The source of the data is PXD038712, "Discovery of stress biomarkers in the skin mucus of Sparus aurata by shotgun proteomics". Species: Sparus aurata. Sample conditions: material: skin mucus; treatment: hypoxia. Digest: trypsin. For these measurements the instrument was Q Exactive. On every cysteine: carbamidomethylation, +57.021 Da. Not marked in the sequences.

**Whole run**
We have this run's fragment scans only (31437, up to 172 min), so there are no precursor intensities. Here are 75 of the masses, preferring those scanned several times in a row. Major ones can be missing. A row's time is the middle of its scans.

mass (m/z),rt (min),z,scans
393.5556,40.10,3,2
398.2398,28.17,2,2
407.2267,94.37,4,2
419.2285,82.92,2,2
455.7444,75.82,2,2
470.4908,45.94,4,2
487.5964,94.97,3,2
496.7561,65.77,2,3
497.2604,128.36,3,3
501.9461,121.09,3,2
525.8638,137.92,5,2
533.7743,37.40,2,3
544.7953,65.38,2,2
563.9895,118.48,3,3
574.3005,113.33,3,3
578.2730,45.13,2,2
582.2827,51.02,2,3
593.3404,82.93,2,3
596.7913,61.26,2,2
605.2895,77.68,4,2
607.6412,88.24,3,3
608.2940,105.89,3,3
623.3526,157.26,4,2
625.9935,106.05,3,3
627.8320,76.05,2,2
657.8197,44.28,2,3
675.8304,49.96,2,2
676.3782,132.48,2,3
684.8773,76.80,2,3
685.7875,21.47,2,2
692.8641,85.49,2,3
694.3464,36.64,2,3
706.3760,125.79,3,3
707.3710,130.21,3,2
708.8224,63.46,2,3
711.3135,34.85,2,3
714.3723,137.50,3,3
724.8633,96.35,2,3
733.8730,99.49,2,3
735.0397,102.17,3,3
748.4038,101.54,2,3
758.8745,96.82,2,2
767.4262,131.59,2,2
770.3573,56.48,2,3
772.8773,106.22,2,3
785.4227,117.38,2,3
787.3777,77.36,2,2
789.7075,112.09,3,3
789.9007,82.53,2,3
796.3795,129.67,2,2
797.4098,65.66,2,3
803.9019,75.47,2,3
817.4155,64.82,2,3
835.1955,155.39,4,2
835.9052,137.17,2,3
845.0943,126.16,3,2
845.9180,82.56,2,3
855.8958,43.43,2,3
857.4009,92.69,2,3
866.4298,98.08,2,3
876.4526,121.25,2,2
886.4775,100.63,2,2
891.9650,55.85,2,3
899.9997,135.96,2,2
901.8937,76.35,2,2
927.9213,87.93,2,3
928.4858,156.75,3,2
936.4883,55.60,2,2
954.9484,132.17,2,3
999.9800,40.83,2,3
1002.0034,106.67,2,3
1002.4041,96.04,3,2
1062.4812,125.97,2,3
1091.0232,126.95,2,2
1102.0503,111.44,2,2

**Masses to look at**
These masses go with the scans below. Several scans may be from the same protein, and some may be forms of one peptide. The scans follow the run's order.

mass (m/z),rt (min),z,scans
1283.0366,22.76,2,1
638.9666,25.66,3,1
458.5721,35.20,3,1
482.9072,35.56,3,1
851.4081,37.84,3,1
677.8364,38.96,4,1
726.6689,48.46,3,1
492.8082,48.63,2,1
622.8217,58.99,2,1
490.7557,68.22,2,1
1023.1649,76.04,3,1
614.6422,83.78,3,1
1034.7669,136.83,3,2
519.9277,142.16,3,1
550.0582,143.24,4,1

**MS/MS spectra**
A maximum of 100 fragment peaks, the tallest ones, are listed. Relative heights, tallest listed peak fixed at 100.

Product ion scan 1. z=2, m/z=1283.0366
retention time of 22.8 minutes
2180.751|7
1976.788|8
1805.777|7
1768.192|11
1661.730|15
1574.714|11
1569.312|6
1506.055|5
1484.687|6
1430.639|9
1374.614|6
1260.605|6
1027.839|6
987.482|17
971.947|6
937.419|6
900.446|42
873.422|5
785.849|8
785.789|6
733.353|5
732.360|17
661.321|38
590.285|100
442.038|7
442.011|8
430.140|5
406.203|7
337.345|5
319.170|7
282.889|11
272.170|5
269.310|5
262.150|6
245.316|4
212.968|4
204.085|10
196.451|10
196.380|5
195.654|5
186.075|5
First choice: EEEGSGGGGGSSGSGGGGGGTSPAAAPSSGSR (confidence 90%)
Identified fragments: [(590.285, "y6+"), (900.446, "y10+"), (661.321, "y7+"), (732.360, "y8+"), (987.482, "y11+"), (1661.730, "y21+"), (1574.714, "y20+"), (1430.639, "y18+"), (319.170, "y3+"), (1805.777, "y23+"), (406.203, "y4+"), (262.150, "y2+")]

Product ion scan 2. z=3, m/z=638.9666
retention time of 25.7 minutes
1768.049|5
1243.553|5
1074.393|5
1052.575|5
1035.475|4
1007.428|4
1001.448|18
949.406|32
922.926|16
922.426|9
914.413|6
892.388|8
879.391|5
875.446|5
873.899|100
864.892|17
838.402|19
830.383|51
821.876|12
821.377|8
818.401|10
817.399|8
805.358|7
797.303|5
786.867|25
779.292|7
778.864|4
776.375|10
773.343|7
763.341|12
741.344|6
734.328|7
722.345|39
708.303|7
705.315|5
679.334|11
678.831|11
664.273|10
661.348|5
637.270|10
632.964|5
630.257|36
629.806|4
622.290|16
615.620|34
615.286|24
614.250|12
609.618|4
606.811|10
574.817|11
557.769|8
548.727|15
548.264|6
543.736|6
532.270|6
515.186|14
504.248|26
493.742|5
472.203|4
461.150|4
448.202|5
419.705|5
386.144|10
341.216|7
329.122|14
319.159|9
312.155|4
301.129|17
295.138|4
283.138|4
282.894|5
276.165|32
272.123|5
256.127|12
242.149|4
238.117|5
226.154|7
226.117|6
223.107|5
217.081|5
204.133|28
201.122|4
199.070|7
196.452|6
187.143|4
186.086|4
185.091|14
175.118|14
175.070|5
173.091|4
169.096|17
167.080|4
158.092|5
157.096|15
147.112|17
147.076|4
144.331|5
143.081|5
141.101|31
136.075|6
First choice: APSSESLEQGRGPDSNQR (confidence 99%)
Identified fragments: [(873.899, "y16++"), (830.383, "y15++"), (722.345, "y13++"), (615.620, "y17+++ 13C"), (141.101, "a2+"), (504.248, "y4+"), (786.867, "y14++"), (615.286, "y17+++"), (169.096, "b2+"), (864.892, "y16-H2O++"), (622.290, "y11++"), (922.926, "y17++ 13C"), (175.118, "y1+"), (256.127, "b3+"), (821.876, "y15-NH3++"), (679.334, "y12++ 13C"), (678.831, "y12++"), (922.426, "y17++"), (557.769, "y10++"), (821.377, "y15-H2O++"), (773.343, "y7+"), (632.964, "prec-H2O+++"), (238.117, "b3-H2O+"), (493.742, "y9++"), (272.123, "internal PSS"), (158.092, "y1-NH3+"), (472.203, "b5+")]

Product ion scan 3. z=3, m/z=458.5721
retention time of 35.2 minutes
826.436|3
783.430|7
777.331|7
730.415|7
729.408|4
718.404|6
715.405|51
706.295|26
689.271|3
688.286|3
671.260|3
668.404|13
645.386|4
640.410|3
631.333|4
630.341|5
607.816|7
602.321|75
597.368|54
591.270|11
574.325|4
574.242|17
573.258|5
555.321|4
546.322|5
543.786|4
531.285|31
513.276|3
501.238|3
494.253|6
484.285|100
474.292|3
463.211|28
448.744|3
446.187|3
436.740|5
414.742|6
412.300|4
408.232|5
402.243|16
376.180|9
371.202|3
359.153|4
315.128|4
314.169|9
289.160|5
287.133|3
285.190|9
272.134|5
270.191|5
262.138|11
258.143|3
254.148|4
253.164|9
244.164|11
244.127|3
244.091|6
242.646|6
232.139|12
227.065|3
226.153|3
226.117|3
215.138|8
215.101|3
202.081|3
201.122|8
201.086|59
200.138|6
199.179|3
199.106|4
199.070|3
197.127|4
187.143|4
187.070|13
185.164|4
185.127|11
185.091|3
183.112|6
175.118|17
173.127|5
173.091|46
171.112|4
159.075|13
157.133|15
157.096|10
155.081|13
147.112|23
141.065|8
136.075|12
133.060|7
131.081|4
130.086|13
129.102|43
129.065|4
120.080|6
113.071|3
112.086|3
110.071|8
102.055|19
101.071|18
First choice: IRVDIADQSNDK (confidence 99%)
Identified fragments: [(484.285, "b4+"), (597.368, "b5+"), (129.102, "y1-H2O+"), (463.211, "y4+"), (706.295, "y6+"), (147.112, "y1+"), (101.071, "immonium Q"), (574.242, "y5-NH3+"), (130.086, "y1-NH3+"), (668.404, "b6+"), (591.270, "y5+"), (262.138, "y2+"), (253.164, "b2-NH3+"), (376.180, "y3+"), (783.430, "b7+"), (777.331, "y7+"), (242.646, "b4++"), (270.191, "b2+"), (573.258, "y5-H2O+"), (359.153, "y3-NH3+"), (315.128, "internal ADQ"), (287.133, "y5-H2O++"), (371.202, "internal RVD"), (446.187, "y4-NH3+"), (244.127, "y2-H2O+"), (112.086, "immonium R-NH3"), (640.410, "a6+"), (688.286, "y6-H2O+"), (689.271, "y6-NH3+")]

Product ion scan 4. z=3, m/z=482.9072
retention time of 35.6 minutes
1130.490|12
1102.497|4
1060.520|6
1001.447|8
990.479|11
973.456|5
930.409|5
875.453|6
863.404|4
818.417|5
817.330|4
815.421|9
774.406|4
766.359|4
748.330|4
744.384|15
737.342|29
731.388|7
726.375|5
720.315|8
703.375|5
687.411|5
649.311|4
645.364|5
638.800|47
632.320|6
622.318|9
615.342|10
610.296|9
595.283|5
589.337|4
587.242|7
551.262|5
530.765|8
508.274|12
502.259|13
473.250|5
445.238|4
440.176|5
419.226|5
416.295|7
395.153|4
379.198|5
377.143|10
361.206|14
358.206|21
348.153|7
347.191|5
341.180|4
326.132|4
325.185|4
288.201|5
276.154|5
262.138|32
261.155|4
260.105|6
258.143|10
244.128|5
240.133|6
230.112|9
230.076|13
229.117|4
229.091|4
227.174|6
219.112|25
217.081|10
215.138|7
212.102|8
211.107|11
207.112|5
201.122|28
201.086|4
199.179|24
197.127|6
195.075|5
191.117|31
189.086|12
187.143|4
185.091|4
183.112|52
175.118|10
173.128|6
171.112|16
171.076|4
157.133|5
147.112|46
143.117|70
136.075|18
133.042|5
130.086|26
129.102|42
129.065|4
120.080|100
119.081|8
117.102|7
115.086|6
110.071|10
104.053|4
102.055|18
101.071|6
First choice: AVSEDEARELAEK (confidence 99%)
Identified fragments: [(143.117, "a2+"), (638.800, "y11++"), (147.112, "y1+"), (129.102, "y1-H2O+"), (130.086, "y1-NH3+"), (102.055, "immonium E"), (171.112, "b2+"), (258.143, "b3+"), (530.765, "y9++"), (1060.520, "y9+"), (240.133, "b3-H2O+"), (276.154, "y2+"), (473.250, "y8++"), (595.283, "y10++"), (347.191, "y3+")]
Likely also present: FAELGSPNK (2+, m/z 481.75): b2+ 219.112, y2+ 261.155, b3+ 348.153, y3+ 358.206, y4+ 445.238, y5+ 502.259, y6+ 615.342, y7+ 744.384, y8+ 815.421

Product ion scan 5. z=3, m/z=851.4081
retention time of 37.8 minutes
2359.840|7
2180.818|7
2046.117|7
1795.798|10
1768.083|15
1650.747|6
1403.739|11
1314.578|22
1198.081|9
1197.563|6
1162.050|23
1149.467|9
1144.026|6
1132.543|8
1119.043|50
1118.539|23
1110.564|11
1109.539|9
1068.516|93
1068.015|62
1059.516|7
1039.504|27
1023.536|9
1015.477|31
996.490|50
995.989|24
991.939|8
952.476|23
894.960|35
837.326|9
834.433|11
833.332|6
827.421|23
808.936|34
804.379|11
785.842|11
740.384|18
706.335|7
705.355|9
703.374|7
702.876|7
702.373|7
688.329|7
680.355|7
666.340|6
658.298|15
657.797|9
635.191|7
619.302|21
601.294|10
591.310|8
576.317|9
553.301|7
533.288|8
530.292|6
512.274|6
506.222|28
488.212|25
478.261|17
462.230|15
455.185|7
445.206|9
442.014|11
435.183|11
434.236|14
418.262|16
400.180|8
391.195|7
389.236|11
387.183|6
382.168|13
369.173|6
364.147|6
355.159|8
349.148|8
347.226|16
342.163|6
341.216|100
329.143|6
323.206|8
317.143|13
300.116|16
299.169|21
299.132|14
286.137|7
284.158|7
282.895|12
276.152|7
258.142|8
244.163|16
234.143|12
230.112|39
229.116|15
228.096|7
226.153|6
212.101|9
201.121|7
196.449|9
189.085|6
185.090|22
First choice: SAASTGSSDGDGRPPVSPVSPSGSAPPK (confidence 99%)
Identified fragments: [(341.216, "y3+"), (1068.516, "y23++ 13C"), (1068.015, "y23++"), (996.490, "y21++ 13C"), (1119.043, "y24++ 13C"), (230.112, "b3+"), (894.960, "y19++"), (808.936, "y17++"), (1039.504, "y22++"), (995.989, "y21++"), (952.476, "y20++"), (827.421, "y9+"), (1118.539, "y24++"), (1162.050, "y25++"), (740.384, "y8+"), (244.163, "y2+"), (299.132, "b4-H2O+"), (317.143, "b4+"), (1110.564, "y12+"), (1403.739, "y15+"), (1795.798, "b20-NH3+"), (1149.467, "b13+"), (1023.536, "y11+"), (212.101, "b3-H2O+"), (1109.539, "y24-H2O++"), (400.180, "b5-H2O+"), (323.206, "y3-H2O+"), (703.374, "y15++ 13C2"), (702.876, "y15++ 13C"), (702.373, "y15++"), (284.158, "internal PVS"), (512.274, "y11++"), (1197.563, "y26++"), (329.143, "internal SPSG"), (226.153, "y2-H2O+")]
Likely also present: VEGTPSDPNPNDPYAK (2+, m/z 850.89): b2+ 229.116, b3+ 286.137, b4+ 387.183, y4+ 478.261, y7+ 804.379, y9+ 1015.477, y12+ 1314.578

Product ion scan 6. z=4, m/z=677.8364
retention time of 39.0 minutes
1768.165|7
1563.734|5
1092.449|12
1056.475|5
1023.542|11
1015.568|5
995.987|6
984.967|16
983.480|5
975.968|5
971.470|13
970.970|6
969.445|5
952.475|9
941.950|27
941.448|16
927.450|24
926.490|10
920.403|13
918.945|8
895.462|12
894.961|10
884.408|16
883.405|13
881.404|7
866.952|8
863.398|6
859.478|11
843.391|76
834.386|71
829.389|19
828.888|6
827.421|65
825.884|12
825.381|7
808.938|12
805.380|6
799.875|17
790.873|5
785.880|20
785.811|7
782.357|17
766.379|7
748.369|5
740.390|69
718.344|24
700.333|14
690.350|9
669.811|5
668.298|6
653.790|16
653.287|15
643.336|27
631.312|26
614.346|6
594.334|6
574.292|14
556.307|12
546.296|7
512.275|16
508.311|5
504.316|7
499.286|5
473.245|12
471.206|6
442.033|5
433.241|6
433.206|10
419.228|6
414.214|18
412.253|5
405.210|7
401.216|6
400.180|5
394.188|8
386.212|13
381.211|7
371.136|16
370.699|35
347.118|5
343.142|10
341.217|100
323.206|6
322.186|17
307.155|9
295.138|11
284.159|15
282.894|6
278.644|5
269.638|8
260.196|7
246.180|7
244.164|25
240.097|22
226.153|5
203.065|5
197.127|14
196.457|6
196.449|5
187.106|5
Relative to scan 5, the neutral mass is about 156.11 Da heavier. Shared peaks include scan 5's y8+, y9+, y11+, y11++, y17++, y19++, y20++ and y21++. Shifted by that mass: scan 5's b4+ to 473.245 (b5+ here).
First choice: RSAASTGSSDGDGRPPVSPVSPSGSAPPK (confidence 99%)
Identified fragments: [(341.217, "y3+"), (843.391, "b18++"), (834.386, "b18-H2O++"), (740.390, "y8+"), (827.421, "y9+"), (370.699, "y8++"), (643.336, "y7+"), (941.950, "b20++ 13C"), (631.312, "b7+"), (244.164, "y2+"), (718.344, "b8+"), (414.214, "y9++"), (799.875, "b17++"), (984.967, "b21++"), (512.275, "y11++"), (941.448, "b20++"), (653.790, "b14++ 13C"), (653.287, "b14++"), (284.159, "internal PVS"), (574.292, "b6+"), (197.127, "internal PV"), (700.333, "b8-H2O+"), (883.405, "b19-NH3++"), (920.403, "b10+"), (386.212, "b4+"), (895.462, "y19++ 13C"), (1092.449, "b12+"), (473.245, "b5+"), (808.938, "y17++"), (556.307, "y6+"), (1023.542, "y11+"), (894.961, "y19++"), (926.490, "y10+"), (690.350, "a8+"), (307.155, "b7-H2O++"), (952.475, "y20++"), (394.188, "b9-H2O++"), (405.210, "y9-H2O++"), (381.211, "internal PPVS"), (546.296, "a6+"), (805.380, "b9+"), (995.987, "y21++"), (323.206, "y3-H2O+"), (975.968, "b21-H2O++"), (412.253, "y4+"), (347.118, "internal GSSD"), (187.106, "internal VS"), (499.286, "y5+"), (278.644, "b6-H2O++"), (400.180, "internal PSGSA"), (226.153, "y2-H2O+"), (790.873, "b17-H2O++"), (203.065, "internal SD")]

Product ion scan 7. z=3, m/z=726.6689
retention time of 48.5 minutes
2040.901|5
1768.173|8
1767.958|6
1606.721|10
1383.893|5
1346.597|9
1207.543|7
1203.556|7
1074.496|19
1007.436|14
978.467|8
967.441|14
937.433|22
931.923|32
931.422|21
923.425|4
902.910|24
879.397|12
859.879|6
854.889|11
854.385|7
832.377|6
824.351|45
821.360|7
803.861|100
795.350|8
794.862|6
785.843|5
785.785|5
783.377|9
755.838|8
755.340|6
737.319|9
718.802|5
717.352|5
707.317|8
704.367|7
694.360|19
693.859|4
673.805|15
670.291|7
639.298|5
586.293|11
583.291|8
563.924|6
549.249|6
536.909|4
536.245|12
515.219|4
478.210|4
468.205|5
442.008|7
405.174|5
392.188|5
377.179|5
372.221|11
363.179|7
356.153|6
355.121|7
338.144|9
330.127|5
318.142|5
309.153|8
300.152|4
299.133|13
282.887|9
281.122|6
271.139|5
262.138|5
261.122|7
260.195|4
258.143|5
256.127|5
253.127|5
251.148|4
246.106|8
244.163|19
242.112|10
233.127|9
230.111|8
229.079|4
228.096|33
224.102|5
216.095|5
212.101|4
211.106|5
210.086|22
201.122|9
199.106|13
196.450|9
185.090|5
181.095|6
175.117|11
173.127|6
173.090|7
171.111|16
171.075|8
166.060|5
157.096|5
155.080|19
First choice: GSTAGPTPYGSQHLSGSTEMGR (confidence 99%)
Identified fragments: [(803.861, "y15++"), (824.351, "y8+"), (228.096, "b3-H2O+"), (931.923, "y18++ 13C"), (902.910, "y17++"), (937.433, "y9+"), (931.422, "y18++"), (1074.496, "y10+"), (673.805, "y13++"), (299.133, "b4-H2O+"), (175.117, "y1+"), (854.889, "y16++ 13C"), (1606.721, "y15+"), (737.319, "y7+"), (1346.597, "y13+"), (230.111, "internal TAG"), (755.838, "y14++ 13C"), (795.350, "y15-NH3++"), (246.106, "b3+"), (363.179, "y3+"), (670.291, "internal PYGSQH"), (854.385, "y16++"), (755.340, "y14++"), (356.153, "b5-H2O+"), (832.377, "b9+"), (794.862, "y15-H2O++"), (318.142, "internal PYG"), (405.174, "internal PYGS"), (256.127, "internal GPT"), (258.143, "internal LSG"), (212.101, "internal TAG-H2O")]

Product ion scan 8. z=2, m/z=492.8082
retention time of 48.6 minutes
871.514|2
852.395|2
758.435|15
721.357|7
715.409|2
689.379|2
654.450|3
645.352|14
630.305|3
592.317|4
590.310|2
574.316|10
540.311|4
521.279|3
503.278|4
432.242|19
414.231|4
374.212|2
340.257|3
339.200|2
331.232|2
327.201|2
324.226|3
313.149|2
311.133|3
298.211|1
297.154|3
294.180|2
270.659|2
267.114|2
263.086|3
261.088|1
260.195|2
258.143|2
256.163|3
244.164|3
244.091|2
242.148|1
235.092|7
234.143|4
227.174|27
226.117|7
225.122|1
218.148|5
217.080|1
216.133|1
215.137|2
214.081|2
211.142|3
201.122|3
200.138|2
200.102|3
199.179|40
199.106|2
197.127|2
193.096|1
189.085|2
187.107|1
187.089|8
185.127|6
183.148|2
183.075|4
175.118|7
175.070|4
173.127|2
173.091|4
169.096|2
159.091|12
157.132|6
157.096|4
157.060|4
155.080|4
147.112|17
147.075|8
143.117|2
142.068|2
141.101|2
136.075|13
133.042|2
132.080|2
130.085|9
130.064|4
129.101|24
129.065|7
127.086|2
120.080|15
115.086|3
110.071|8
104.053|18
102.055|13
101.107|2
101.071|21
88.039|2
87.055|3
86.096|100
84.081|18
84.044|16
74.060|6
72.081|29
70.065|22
First choice: ILLAAAPTSK (confidence 95%)
Identified fragments: [(86.096, "immonium L/I"), (199.179, "a2+"), (227.174, "b2+"), (129.101, "y1-H2O+"), (70.065, "immonium P"), (432.242, "y4+"), (84.081, "immonium K-NH3"), (147.112, "y1+"), (758.435, "y8+"), (645.352, "y7+"), (574.316, "y6+"), (130.085, "y1-NH3+"), (157.132, "internal LA-CO"), (74.060, "immonium T"), (185.127, "internal LA"), (503.278, "y5+"), (234.143, "y2+"), (414.231, "y4-H2O+"), (256.163, "internal LAA"), (340.257, "b3+"), (189.085, "internal TS"), (199.106, "internal PT"), (141.101, "internal AP-CO"), (327.201, "internal LAAA"), (169.096, "internal AP"), (101.107, "immonium K"), (871.514, "y9+"), (298.211, "internal LLA"), (216.133, "y2-H2O+")]

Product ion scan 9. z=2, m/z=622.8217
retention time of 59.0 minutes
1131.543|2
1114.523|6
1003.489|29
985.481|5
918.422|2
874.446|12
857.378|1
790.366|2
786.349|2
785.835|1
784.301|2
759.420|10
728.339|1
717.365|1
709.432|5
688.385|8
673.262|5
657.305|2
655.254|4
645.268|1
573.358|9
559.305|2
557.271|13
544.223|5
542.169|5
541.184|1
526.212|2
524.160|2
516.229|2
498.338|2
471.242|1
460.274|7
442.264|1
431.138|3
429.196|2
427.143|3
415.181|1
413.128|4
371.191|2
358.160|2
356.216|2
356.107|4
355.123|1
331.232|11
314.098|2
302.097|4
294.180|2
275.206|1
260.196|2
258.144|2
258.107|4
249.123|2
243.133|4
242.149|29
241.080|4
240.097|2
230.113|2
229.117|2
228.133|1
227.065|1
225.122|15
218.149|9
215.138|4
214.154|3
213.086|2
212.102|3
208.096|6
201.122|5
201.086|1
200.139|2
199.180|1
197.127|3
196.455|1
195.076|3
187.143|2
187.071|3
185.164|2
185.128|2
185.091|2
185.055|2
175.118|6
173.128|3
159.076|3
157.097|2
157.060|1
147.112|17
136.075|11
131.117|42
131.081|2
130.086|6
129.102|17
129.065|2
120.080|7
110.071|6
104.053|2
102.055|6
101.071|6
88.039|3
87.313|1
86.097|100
First choice: LQEDADLELAK (confidence 99%)
Identified fragments: [(86.097, "immonium L/I"), (1003.489, "y9+"), (242.149, "b2+"), (129.102, "y1-H2O+"), (147.112, "y1+"), (225.122, "b2-NH3+"), (557.271, "y10-H2O++"), (874.446, "y8+"), (331.232, "y3+"), (759.420, "y7+"), (573.358, "y5+"), (218.149, "y2+"), (688.385, "y6+"), (460.274, "y4+"), (1114.523, "y10-NH3+"), (130.086, "y1-NH3+"), (101.071, "immonium Q"), (102.055, "immonium E"), (201.122, "y2-NH3+"), (985.481, "y9-H2O+"), (302.097, "internal DAD"), (243.133, "internal LE"), (258.107, "internal QE"), (215.138, "internal LE-CO"), (655.254, "b6-NH3+"), (214.154, "a2+"), (88.039, "immonium D"), (159.076, "internal DA-CO"), (431.138, "internal EDAD"), (187.071, "internal DA"), (230.113, "internal QE-CO"), (358.160, "internal DLE"), (356.216, "internal LEL"), (200.139, "y2-H2O+"), (371.191, "b3+"), (429.196, "internal ADLE"), (229.117, "internal DL"), (1131.543, "y10+"), (240.097, "internal QE-H2O"), (185.128, "internal LA"), (415.181, "internal DADL"), (442.264, "y4-H2O+"), (471.242, "internal DLEL")]

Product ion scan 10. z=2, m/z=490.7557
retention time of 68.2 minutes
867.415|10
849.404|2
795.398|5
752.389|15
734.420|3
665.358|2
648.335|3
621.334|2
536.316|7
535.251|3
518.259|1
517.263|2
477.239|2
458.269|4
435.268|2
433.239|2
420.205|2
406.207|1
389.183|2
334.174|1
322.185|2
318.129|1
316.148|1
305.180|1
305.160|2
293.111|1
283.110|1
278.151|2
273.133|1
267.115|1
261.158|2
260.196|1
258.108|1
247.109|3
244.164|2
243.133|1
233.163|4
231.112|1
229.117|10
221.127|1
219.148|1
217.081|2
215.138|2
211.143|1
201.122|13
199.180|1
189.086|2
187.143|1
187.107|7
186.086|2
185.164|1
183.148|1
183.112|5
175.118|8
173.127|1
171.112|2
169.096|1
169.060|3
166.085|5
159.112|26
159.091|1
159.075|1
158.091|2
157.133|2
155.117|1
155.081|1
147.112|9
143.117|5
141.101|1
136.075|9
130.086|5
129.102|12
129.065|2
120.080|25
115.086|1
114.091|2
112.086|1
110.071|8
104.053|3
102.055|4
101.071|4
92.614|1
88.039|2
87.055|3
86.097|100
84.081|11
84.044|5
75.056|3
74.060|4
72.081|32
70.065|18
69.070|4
First choice: IDSETLFR (confidence 99%)
Identified fragments: [(86.097, "immonium L/I"), (120.080, "immonium F"), (752.389, "y6+"), (201.122, "a2+"), (867.415, "y7+"), (229.117, "b2+"), (175.118, "y1+"), (536.316, "y4+"), (84.044, "immonium E-H2O"), (74.060, "immonium T"), (102.055, "immonium E"), (233.163, "internal LF-CO"), (648.335, "y5-NH3+"), (435.268, "y3+"), (322.185, "y2+"), (665.358, "y5+"), (261.158, "internal LF"), (305.160, "y2-NH3+"), (849.404, "y7-H2O+"), (217.081, "internal SE"), (189.086, "internal SE-CO"), (88.039, "immonium D"), (215.138, "internal TL"), (158.091, "y1-NH3+"), (112.086, "immonium R-NH3"), (187.143, "internal TL-CO"), (318.129, "internal SET"), (316.148, "b3+")]

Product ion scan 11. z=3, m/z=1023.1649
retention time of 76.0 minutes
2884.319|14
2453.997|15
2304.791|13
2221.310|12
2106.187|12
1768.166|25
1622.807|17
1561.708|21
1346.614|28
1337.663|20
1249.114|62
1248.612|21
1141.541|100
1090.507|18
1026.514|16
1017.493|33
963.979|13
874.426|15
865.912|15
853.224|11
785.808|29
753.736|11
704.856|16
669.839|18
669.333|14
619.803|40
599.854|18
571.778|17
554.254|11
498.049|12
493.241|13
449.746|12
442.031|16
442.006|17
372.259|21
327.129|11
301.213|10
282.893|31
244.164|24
First choice: RLQIEEGAEDPVAVDVSEQQNGSEDKPK (confidence 90%)
Identified fragments: [(1141.541, "b10+"), (619.803, "b11++"), (1017.493, "prec-NH3+++"), (1346.614, "y12+"), (244.164, "y2+"), (372.259, "y3+"), (1337.663, "b12+"), (669.839, "b12++ 13C"), (1622.807, "b15+"), (1026.514, "b9+"), (704.856, "b13++"), (865.912, "y16++"), (874.426, "y8+"), (669.333, "b12++"), (493.241, "y9-NH3++"), (963.979, "y18++")]

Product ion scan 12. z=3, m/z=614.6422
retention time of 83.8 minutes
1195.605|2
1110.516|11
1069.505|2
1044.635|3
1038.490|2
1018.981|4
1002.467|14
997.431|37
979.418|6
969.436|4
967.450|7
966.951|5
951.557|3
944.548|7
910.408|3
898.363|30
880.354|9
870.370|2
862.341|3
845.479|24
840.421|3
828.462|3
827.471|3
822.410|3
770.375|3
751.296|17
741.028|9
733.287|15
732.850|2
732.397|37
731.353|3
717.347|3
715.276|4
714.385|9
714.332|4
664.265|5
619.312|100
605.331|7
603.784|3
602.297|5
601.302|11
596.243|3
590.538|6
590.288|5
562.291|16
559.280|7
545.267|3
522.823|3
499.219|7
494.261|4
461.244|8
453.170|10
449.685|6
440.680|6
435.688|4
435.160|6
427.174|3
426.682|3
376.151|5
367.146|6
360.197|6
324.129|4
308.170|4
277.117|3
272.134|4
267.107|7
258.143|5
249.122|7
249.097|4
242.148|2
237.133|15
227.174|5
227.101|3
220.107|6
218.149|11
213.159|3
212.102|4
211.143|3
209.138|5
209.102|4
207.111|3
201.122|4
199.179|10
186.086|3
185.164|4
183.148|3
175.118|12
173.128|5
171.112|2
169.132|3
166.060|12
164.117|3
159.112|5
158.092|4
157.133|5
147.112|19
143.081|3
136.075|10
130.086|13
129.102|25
First choice: EHGEPNSFVILGTTANR (confidence 99%)
Identified fragments: [(619.312, "y6+"), (997.431, "b9+"), (732.397, "y7+"), (898.363, "b8+"), (845.479, "y8+"), (751.296, "b7+"), (562.291, "y5+"), (733.287, "b7-H2O+"), (175.118, "y1+"), (601.302, "y6-H2O+"), (1110.516, "b10+"), (199.179, "internal IL-CO"), (453.170, "b4+"), (880.354, "b8-H2O+"), (714.385, "y7-H2O+"), (461.244, "y4+"), (267.107, "b2+"), (944.548, "y9+"), (499.219, "b9++"), (449.685, "b8++"), (979.418, "b9-H2O+"), (367.146, "b7-H2O++"), (360.197, "y3+"), (435.160, "b4-H2O+"), (440.680, "b8-H2O++"), (376.151, "b7++"), (664.265, "b6+"), (227.174, "internal IL"), (212.102, "internal PN"), (185.164, "internal VI-CO"), (969.436, "a9+"), (324.129, "b3+"), (272.134, "y2-NH3+"), (249.097, "b2-H2O+"), (158.092, "y1-NH3+"), (827.471, "y8-H2O+"), (603.784, "b11-NH3++"), (227.101, "internal EP"), (545.267, "y5-NH3+"), (186.086, "internal AN"), (213.159, "internal VI"), (870.370, "a8+"), (732.850, "b14-H2O++"), (171.112, "internal LG")]

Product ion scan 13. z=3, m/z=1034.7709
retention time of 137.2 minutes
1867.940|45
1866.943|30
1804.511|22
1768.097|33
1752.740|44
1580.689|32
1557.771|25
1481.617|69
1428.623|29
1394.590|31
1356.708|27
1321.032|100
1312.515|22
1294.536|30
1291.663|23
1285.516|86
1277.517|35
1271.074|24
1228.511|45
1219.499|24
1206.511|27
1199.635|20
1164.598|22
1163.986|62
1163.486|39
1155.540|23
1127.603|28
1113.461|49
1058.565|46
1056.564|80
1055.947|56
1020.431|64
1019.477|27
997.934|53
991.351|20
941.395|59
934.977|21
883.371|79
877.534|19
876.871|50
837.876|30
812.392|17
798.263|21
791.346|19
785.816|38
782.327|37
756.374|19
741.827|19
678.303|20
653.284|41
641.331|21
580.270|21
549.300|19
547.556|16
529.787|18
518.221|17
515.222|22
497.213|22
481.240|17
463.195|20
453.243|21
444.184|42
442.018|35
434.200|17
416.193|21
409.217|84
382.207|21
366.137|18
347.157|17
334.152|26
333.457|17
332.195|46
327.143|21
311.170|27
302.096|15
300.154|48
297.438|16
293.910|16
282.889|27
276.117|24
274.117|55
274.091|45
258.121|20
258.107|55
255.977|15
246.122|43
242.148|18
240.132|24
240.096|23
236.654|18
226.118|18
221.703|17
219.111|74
First choice: STSWADETDDLEGDVSTSWHTEEDSFR (confidence 90%)
Identified fragments: [(1321.032, "y23++"), (1285.516, "y22++"), (409.217, "y3+"), (883.371, "y7+"), (1481.617, "y12+"), (1020.431, "y8+"), (1163.986, "y20++ 13C"), (941.395, "y16++"), (258.107, "b3-H2O+"), (997.934, "y17++"), (876.871, "y15++"), (300.154, "internal LEG"), (1752.740, "y15+"), (444.184, "b4-H2O+"), (653.284, "y5+"), (1163.486, "y20++"), (782.327, "y6+"), (1580.689, "y13+"), (1394.590, "y11+"), (1206.511, "y9+"), (276.117, "b3+"), (1219.499, "y21-NH3++"), (515.222, "b5-H2O+"), (1312.515, "y23-NH3++"), (327.143, "y5++"), (302.096, "internal EGD")]

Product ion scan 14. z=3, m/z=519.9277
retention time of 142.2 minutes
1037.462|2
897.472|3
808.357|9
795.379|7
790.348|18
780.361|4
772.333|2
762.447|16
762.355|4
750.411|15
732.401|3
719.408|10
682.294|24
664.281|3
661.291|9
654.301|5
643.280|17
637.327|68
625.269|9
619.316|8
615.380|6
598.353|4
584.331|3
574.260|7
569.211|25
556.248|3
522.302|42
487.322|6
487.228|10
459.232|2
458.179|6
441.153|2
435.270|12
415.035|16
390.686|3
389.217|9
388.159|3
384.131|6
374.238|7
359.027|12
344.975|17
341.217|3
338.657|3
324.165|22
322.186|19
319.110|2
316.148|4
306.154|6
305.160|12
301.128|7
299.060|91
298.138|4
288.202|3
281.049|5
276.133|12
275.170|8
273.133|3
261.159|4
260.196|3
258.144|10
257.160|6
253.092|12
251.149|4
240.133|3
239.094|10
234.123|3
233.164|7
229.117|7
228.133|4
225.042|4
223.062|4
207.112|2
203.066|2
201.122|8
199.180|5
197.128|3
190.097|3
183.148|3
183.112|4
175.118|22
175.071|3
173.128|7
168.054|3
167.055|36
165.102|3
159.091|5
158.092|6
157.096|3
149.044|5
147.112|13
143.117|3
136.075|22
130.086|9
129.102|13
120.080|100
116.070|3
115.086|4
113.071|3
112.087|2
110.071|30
First choice: SVHYSSFLDSLFR (confidence 99%)
Identified fragments: [(120.080, "immonium F"), (637.327, "y5+"), (522.302, "y4+"), (110.071, "immonium H"), (136.075, "immonium Y"), (324.165, "b3+"), (175.118, "y1+"), (322.186, "y2+"), (790.348, "b7-H2O+"), (643.280, "b6-H2O+"), (750.411, "y6+"), (435.270, "y3+"), (305.160, "y2-NH3+"), (487.228, "b4+"), (661.291, "b6+"), (808.357, "b7+"), (619.316, "y5-H2O+"), (201.122, "internal SL"), (173.128, "internal SL-CO"), (574.260, "b5+"), (301.128, "internal HY"), (229.117, "internal LD"), (233.164, "internal FL-CO"), (306.154, "b3-H2O+"), (158.092, "y1-NH3+"), (780.361, "a7+"), (261.159, "internal FL"), (316.148, "internal LDS"), (298.138, "internal LDS-H2O"), (183.112, "internal SL-H2O"), (732.401, "y6-H2O+"), (273.133, "internal HY-CO"), (556.248, "b5-H2O+"), (388.159, "internal HYS"), (897.472, "y7+"), (175.071, "internal SS"), (203.066, "internal DS"), (459.232, "a4+"), (112.087, "immonium R-NH3")]

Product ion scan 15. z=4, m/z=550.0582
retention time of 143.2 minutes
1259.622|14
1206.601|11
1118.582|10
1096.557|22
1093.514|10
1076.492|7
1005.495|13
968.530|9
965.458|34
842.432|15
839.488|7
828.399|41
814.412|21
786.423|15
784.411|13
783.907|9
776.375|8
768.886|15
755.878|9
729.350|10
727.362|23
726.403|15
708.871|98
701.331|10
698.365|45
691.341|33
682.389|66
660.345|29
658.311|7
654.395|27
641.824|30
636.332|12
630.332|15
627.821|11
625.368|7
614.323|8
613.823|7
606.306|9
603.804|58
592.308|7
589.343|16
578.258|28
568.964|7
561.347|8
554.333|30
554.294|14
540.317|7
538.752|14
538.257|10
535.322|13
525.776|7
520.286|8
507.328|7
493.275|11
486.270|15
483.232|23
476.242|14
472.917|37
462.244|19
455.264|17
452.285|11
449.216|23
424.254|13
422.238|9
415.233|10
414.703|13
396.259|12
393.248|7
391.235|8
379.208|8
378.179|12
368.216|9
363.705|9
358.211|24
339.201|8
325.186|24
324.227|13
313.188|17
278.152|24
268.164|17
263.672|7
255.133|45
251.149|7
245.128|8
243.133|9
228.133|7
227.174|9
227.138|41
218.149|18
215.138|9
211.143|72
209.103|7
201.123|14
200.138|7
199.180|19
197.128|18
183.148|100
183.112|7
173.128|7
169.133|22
First choice: PLFPVAGVPILQHHIEACAK (confidence 90%)
Identified fragments: [(183.148, "a2+"), (708.871, "y12++"), (211.143, "b2+"), (682.389, "b7+"), (603.804, "y10++"), (828.399, "y7+"), (472.917, "y12+++"), (965.458, "y8+"), (691.341, "y6+"), (554.333, "b5+"), (660.345, "y11++"), (578.258, "y5+"), (654.395, "a7+"), (358.211, "b3+"), (325.186, "internal PVAG"), (449.216, "y4+"), (483.232, "y8++"), (169.133, "internal PV-CO"), (199.180, "internal IL-CO"), (197.128, "internal PV"), (218.149, "y2+"), (455.264, "b4+"), (268.164, "internal PVA"), (589.343, "internal PILQH"), (726.403, "internal PILQHH"), (201.123, "y2-NH3+"), (538.752, "y9-NH3++"), (424.254, "internal PVAGV"), (324.227, "internal PIL"), (414.703, "y7++"), (378.179, "y3+"), (1206.601, "y10+"), (452.285, "internal PILQ"), (1093.514, "y9+"), (415.233, "internal FPVA"), (538.257, "y9-H2O++"), (227.174, "internal IL"), (243.133, "internal IE"), (215.138, "internal IE-CO"), (379.208, "internal LQH"), (245.128, "internal FP"), (228.133, "internal VAG"), (251.149, "internal HI"), (200.138, "y2-H2O+"), (1076.492, "y9-NH3+"), (625.368, "b6+")]

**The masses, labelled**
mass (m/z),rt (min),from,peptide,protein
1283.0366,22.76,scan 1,EEEGSGGGGGSSGSGGGGGGTSPAAAPSSGSR,EIF4B
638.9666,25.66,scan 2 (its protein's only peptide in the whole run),APSSESLEQGRGPDSNQR,apold1b (rests on one peptide)
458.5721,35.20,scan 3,IRVDIADQSNDK,EIF4B
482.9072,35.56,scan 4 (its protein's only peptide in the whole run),AVSEDEARELAEK,RAB27A (rests on one peptide)
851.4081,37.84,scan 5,SAASTGSSDGDGRPPVSPVSPSGSAPPK,EIF4B
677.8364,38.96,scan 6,RSAASTGSSDGDGRPPVSPVSPSGSAPPK,EIF4B
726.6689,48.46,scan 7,GSTAGPTPYGSQHLSGSTEMGR,GIT1
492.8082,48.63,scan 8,ILLAAAPTSK,STRIP1
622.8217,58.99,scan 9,LQEDADLELAK,EIF3J
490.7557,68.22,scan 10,IDSETLFR,GMPPA
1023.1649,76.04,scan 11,RLQIEEGAEDPVAVDVSEQQNGSEDKPK,EFHD2
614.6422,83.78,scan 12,EHGEPNSFVILGTTANR,GMPPA
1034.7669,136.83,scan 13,STSWADETDDLEGDVSTSWHTEEDSFR,EIF4B
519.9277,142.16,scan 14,SVHYSSFLDSLFR,EIF3J
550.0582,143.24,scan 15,PLFPVAGVPILQHHIEACAK,GMPPA

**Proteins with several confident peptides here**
- Scans 1, 3, 5, 6 and 13: 5 peptides of Eukaryotic translation initiation factor 4B (EIF4B, A0A671XHA2). These scans cover residues 40-66, 168-179, 344-375 and 512-540 of its 647 residues.
- Scans 9 and 14: 2 peptides of Eukaryotic translation initiation factor 3 subunit J (EIF3J, A0A671VB97). These scans cover residues 209-219 and 262-274 of its 346 residues.
- Scans 10, 12 and 15: 3 peptides of GDP-mannose pyrophosphorylase Aa (GMPPA, A0A671XDS5). These scans cover residues 27-46, 132-148 and 344-351 of its 395 residues.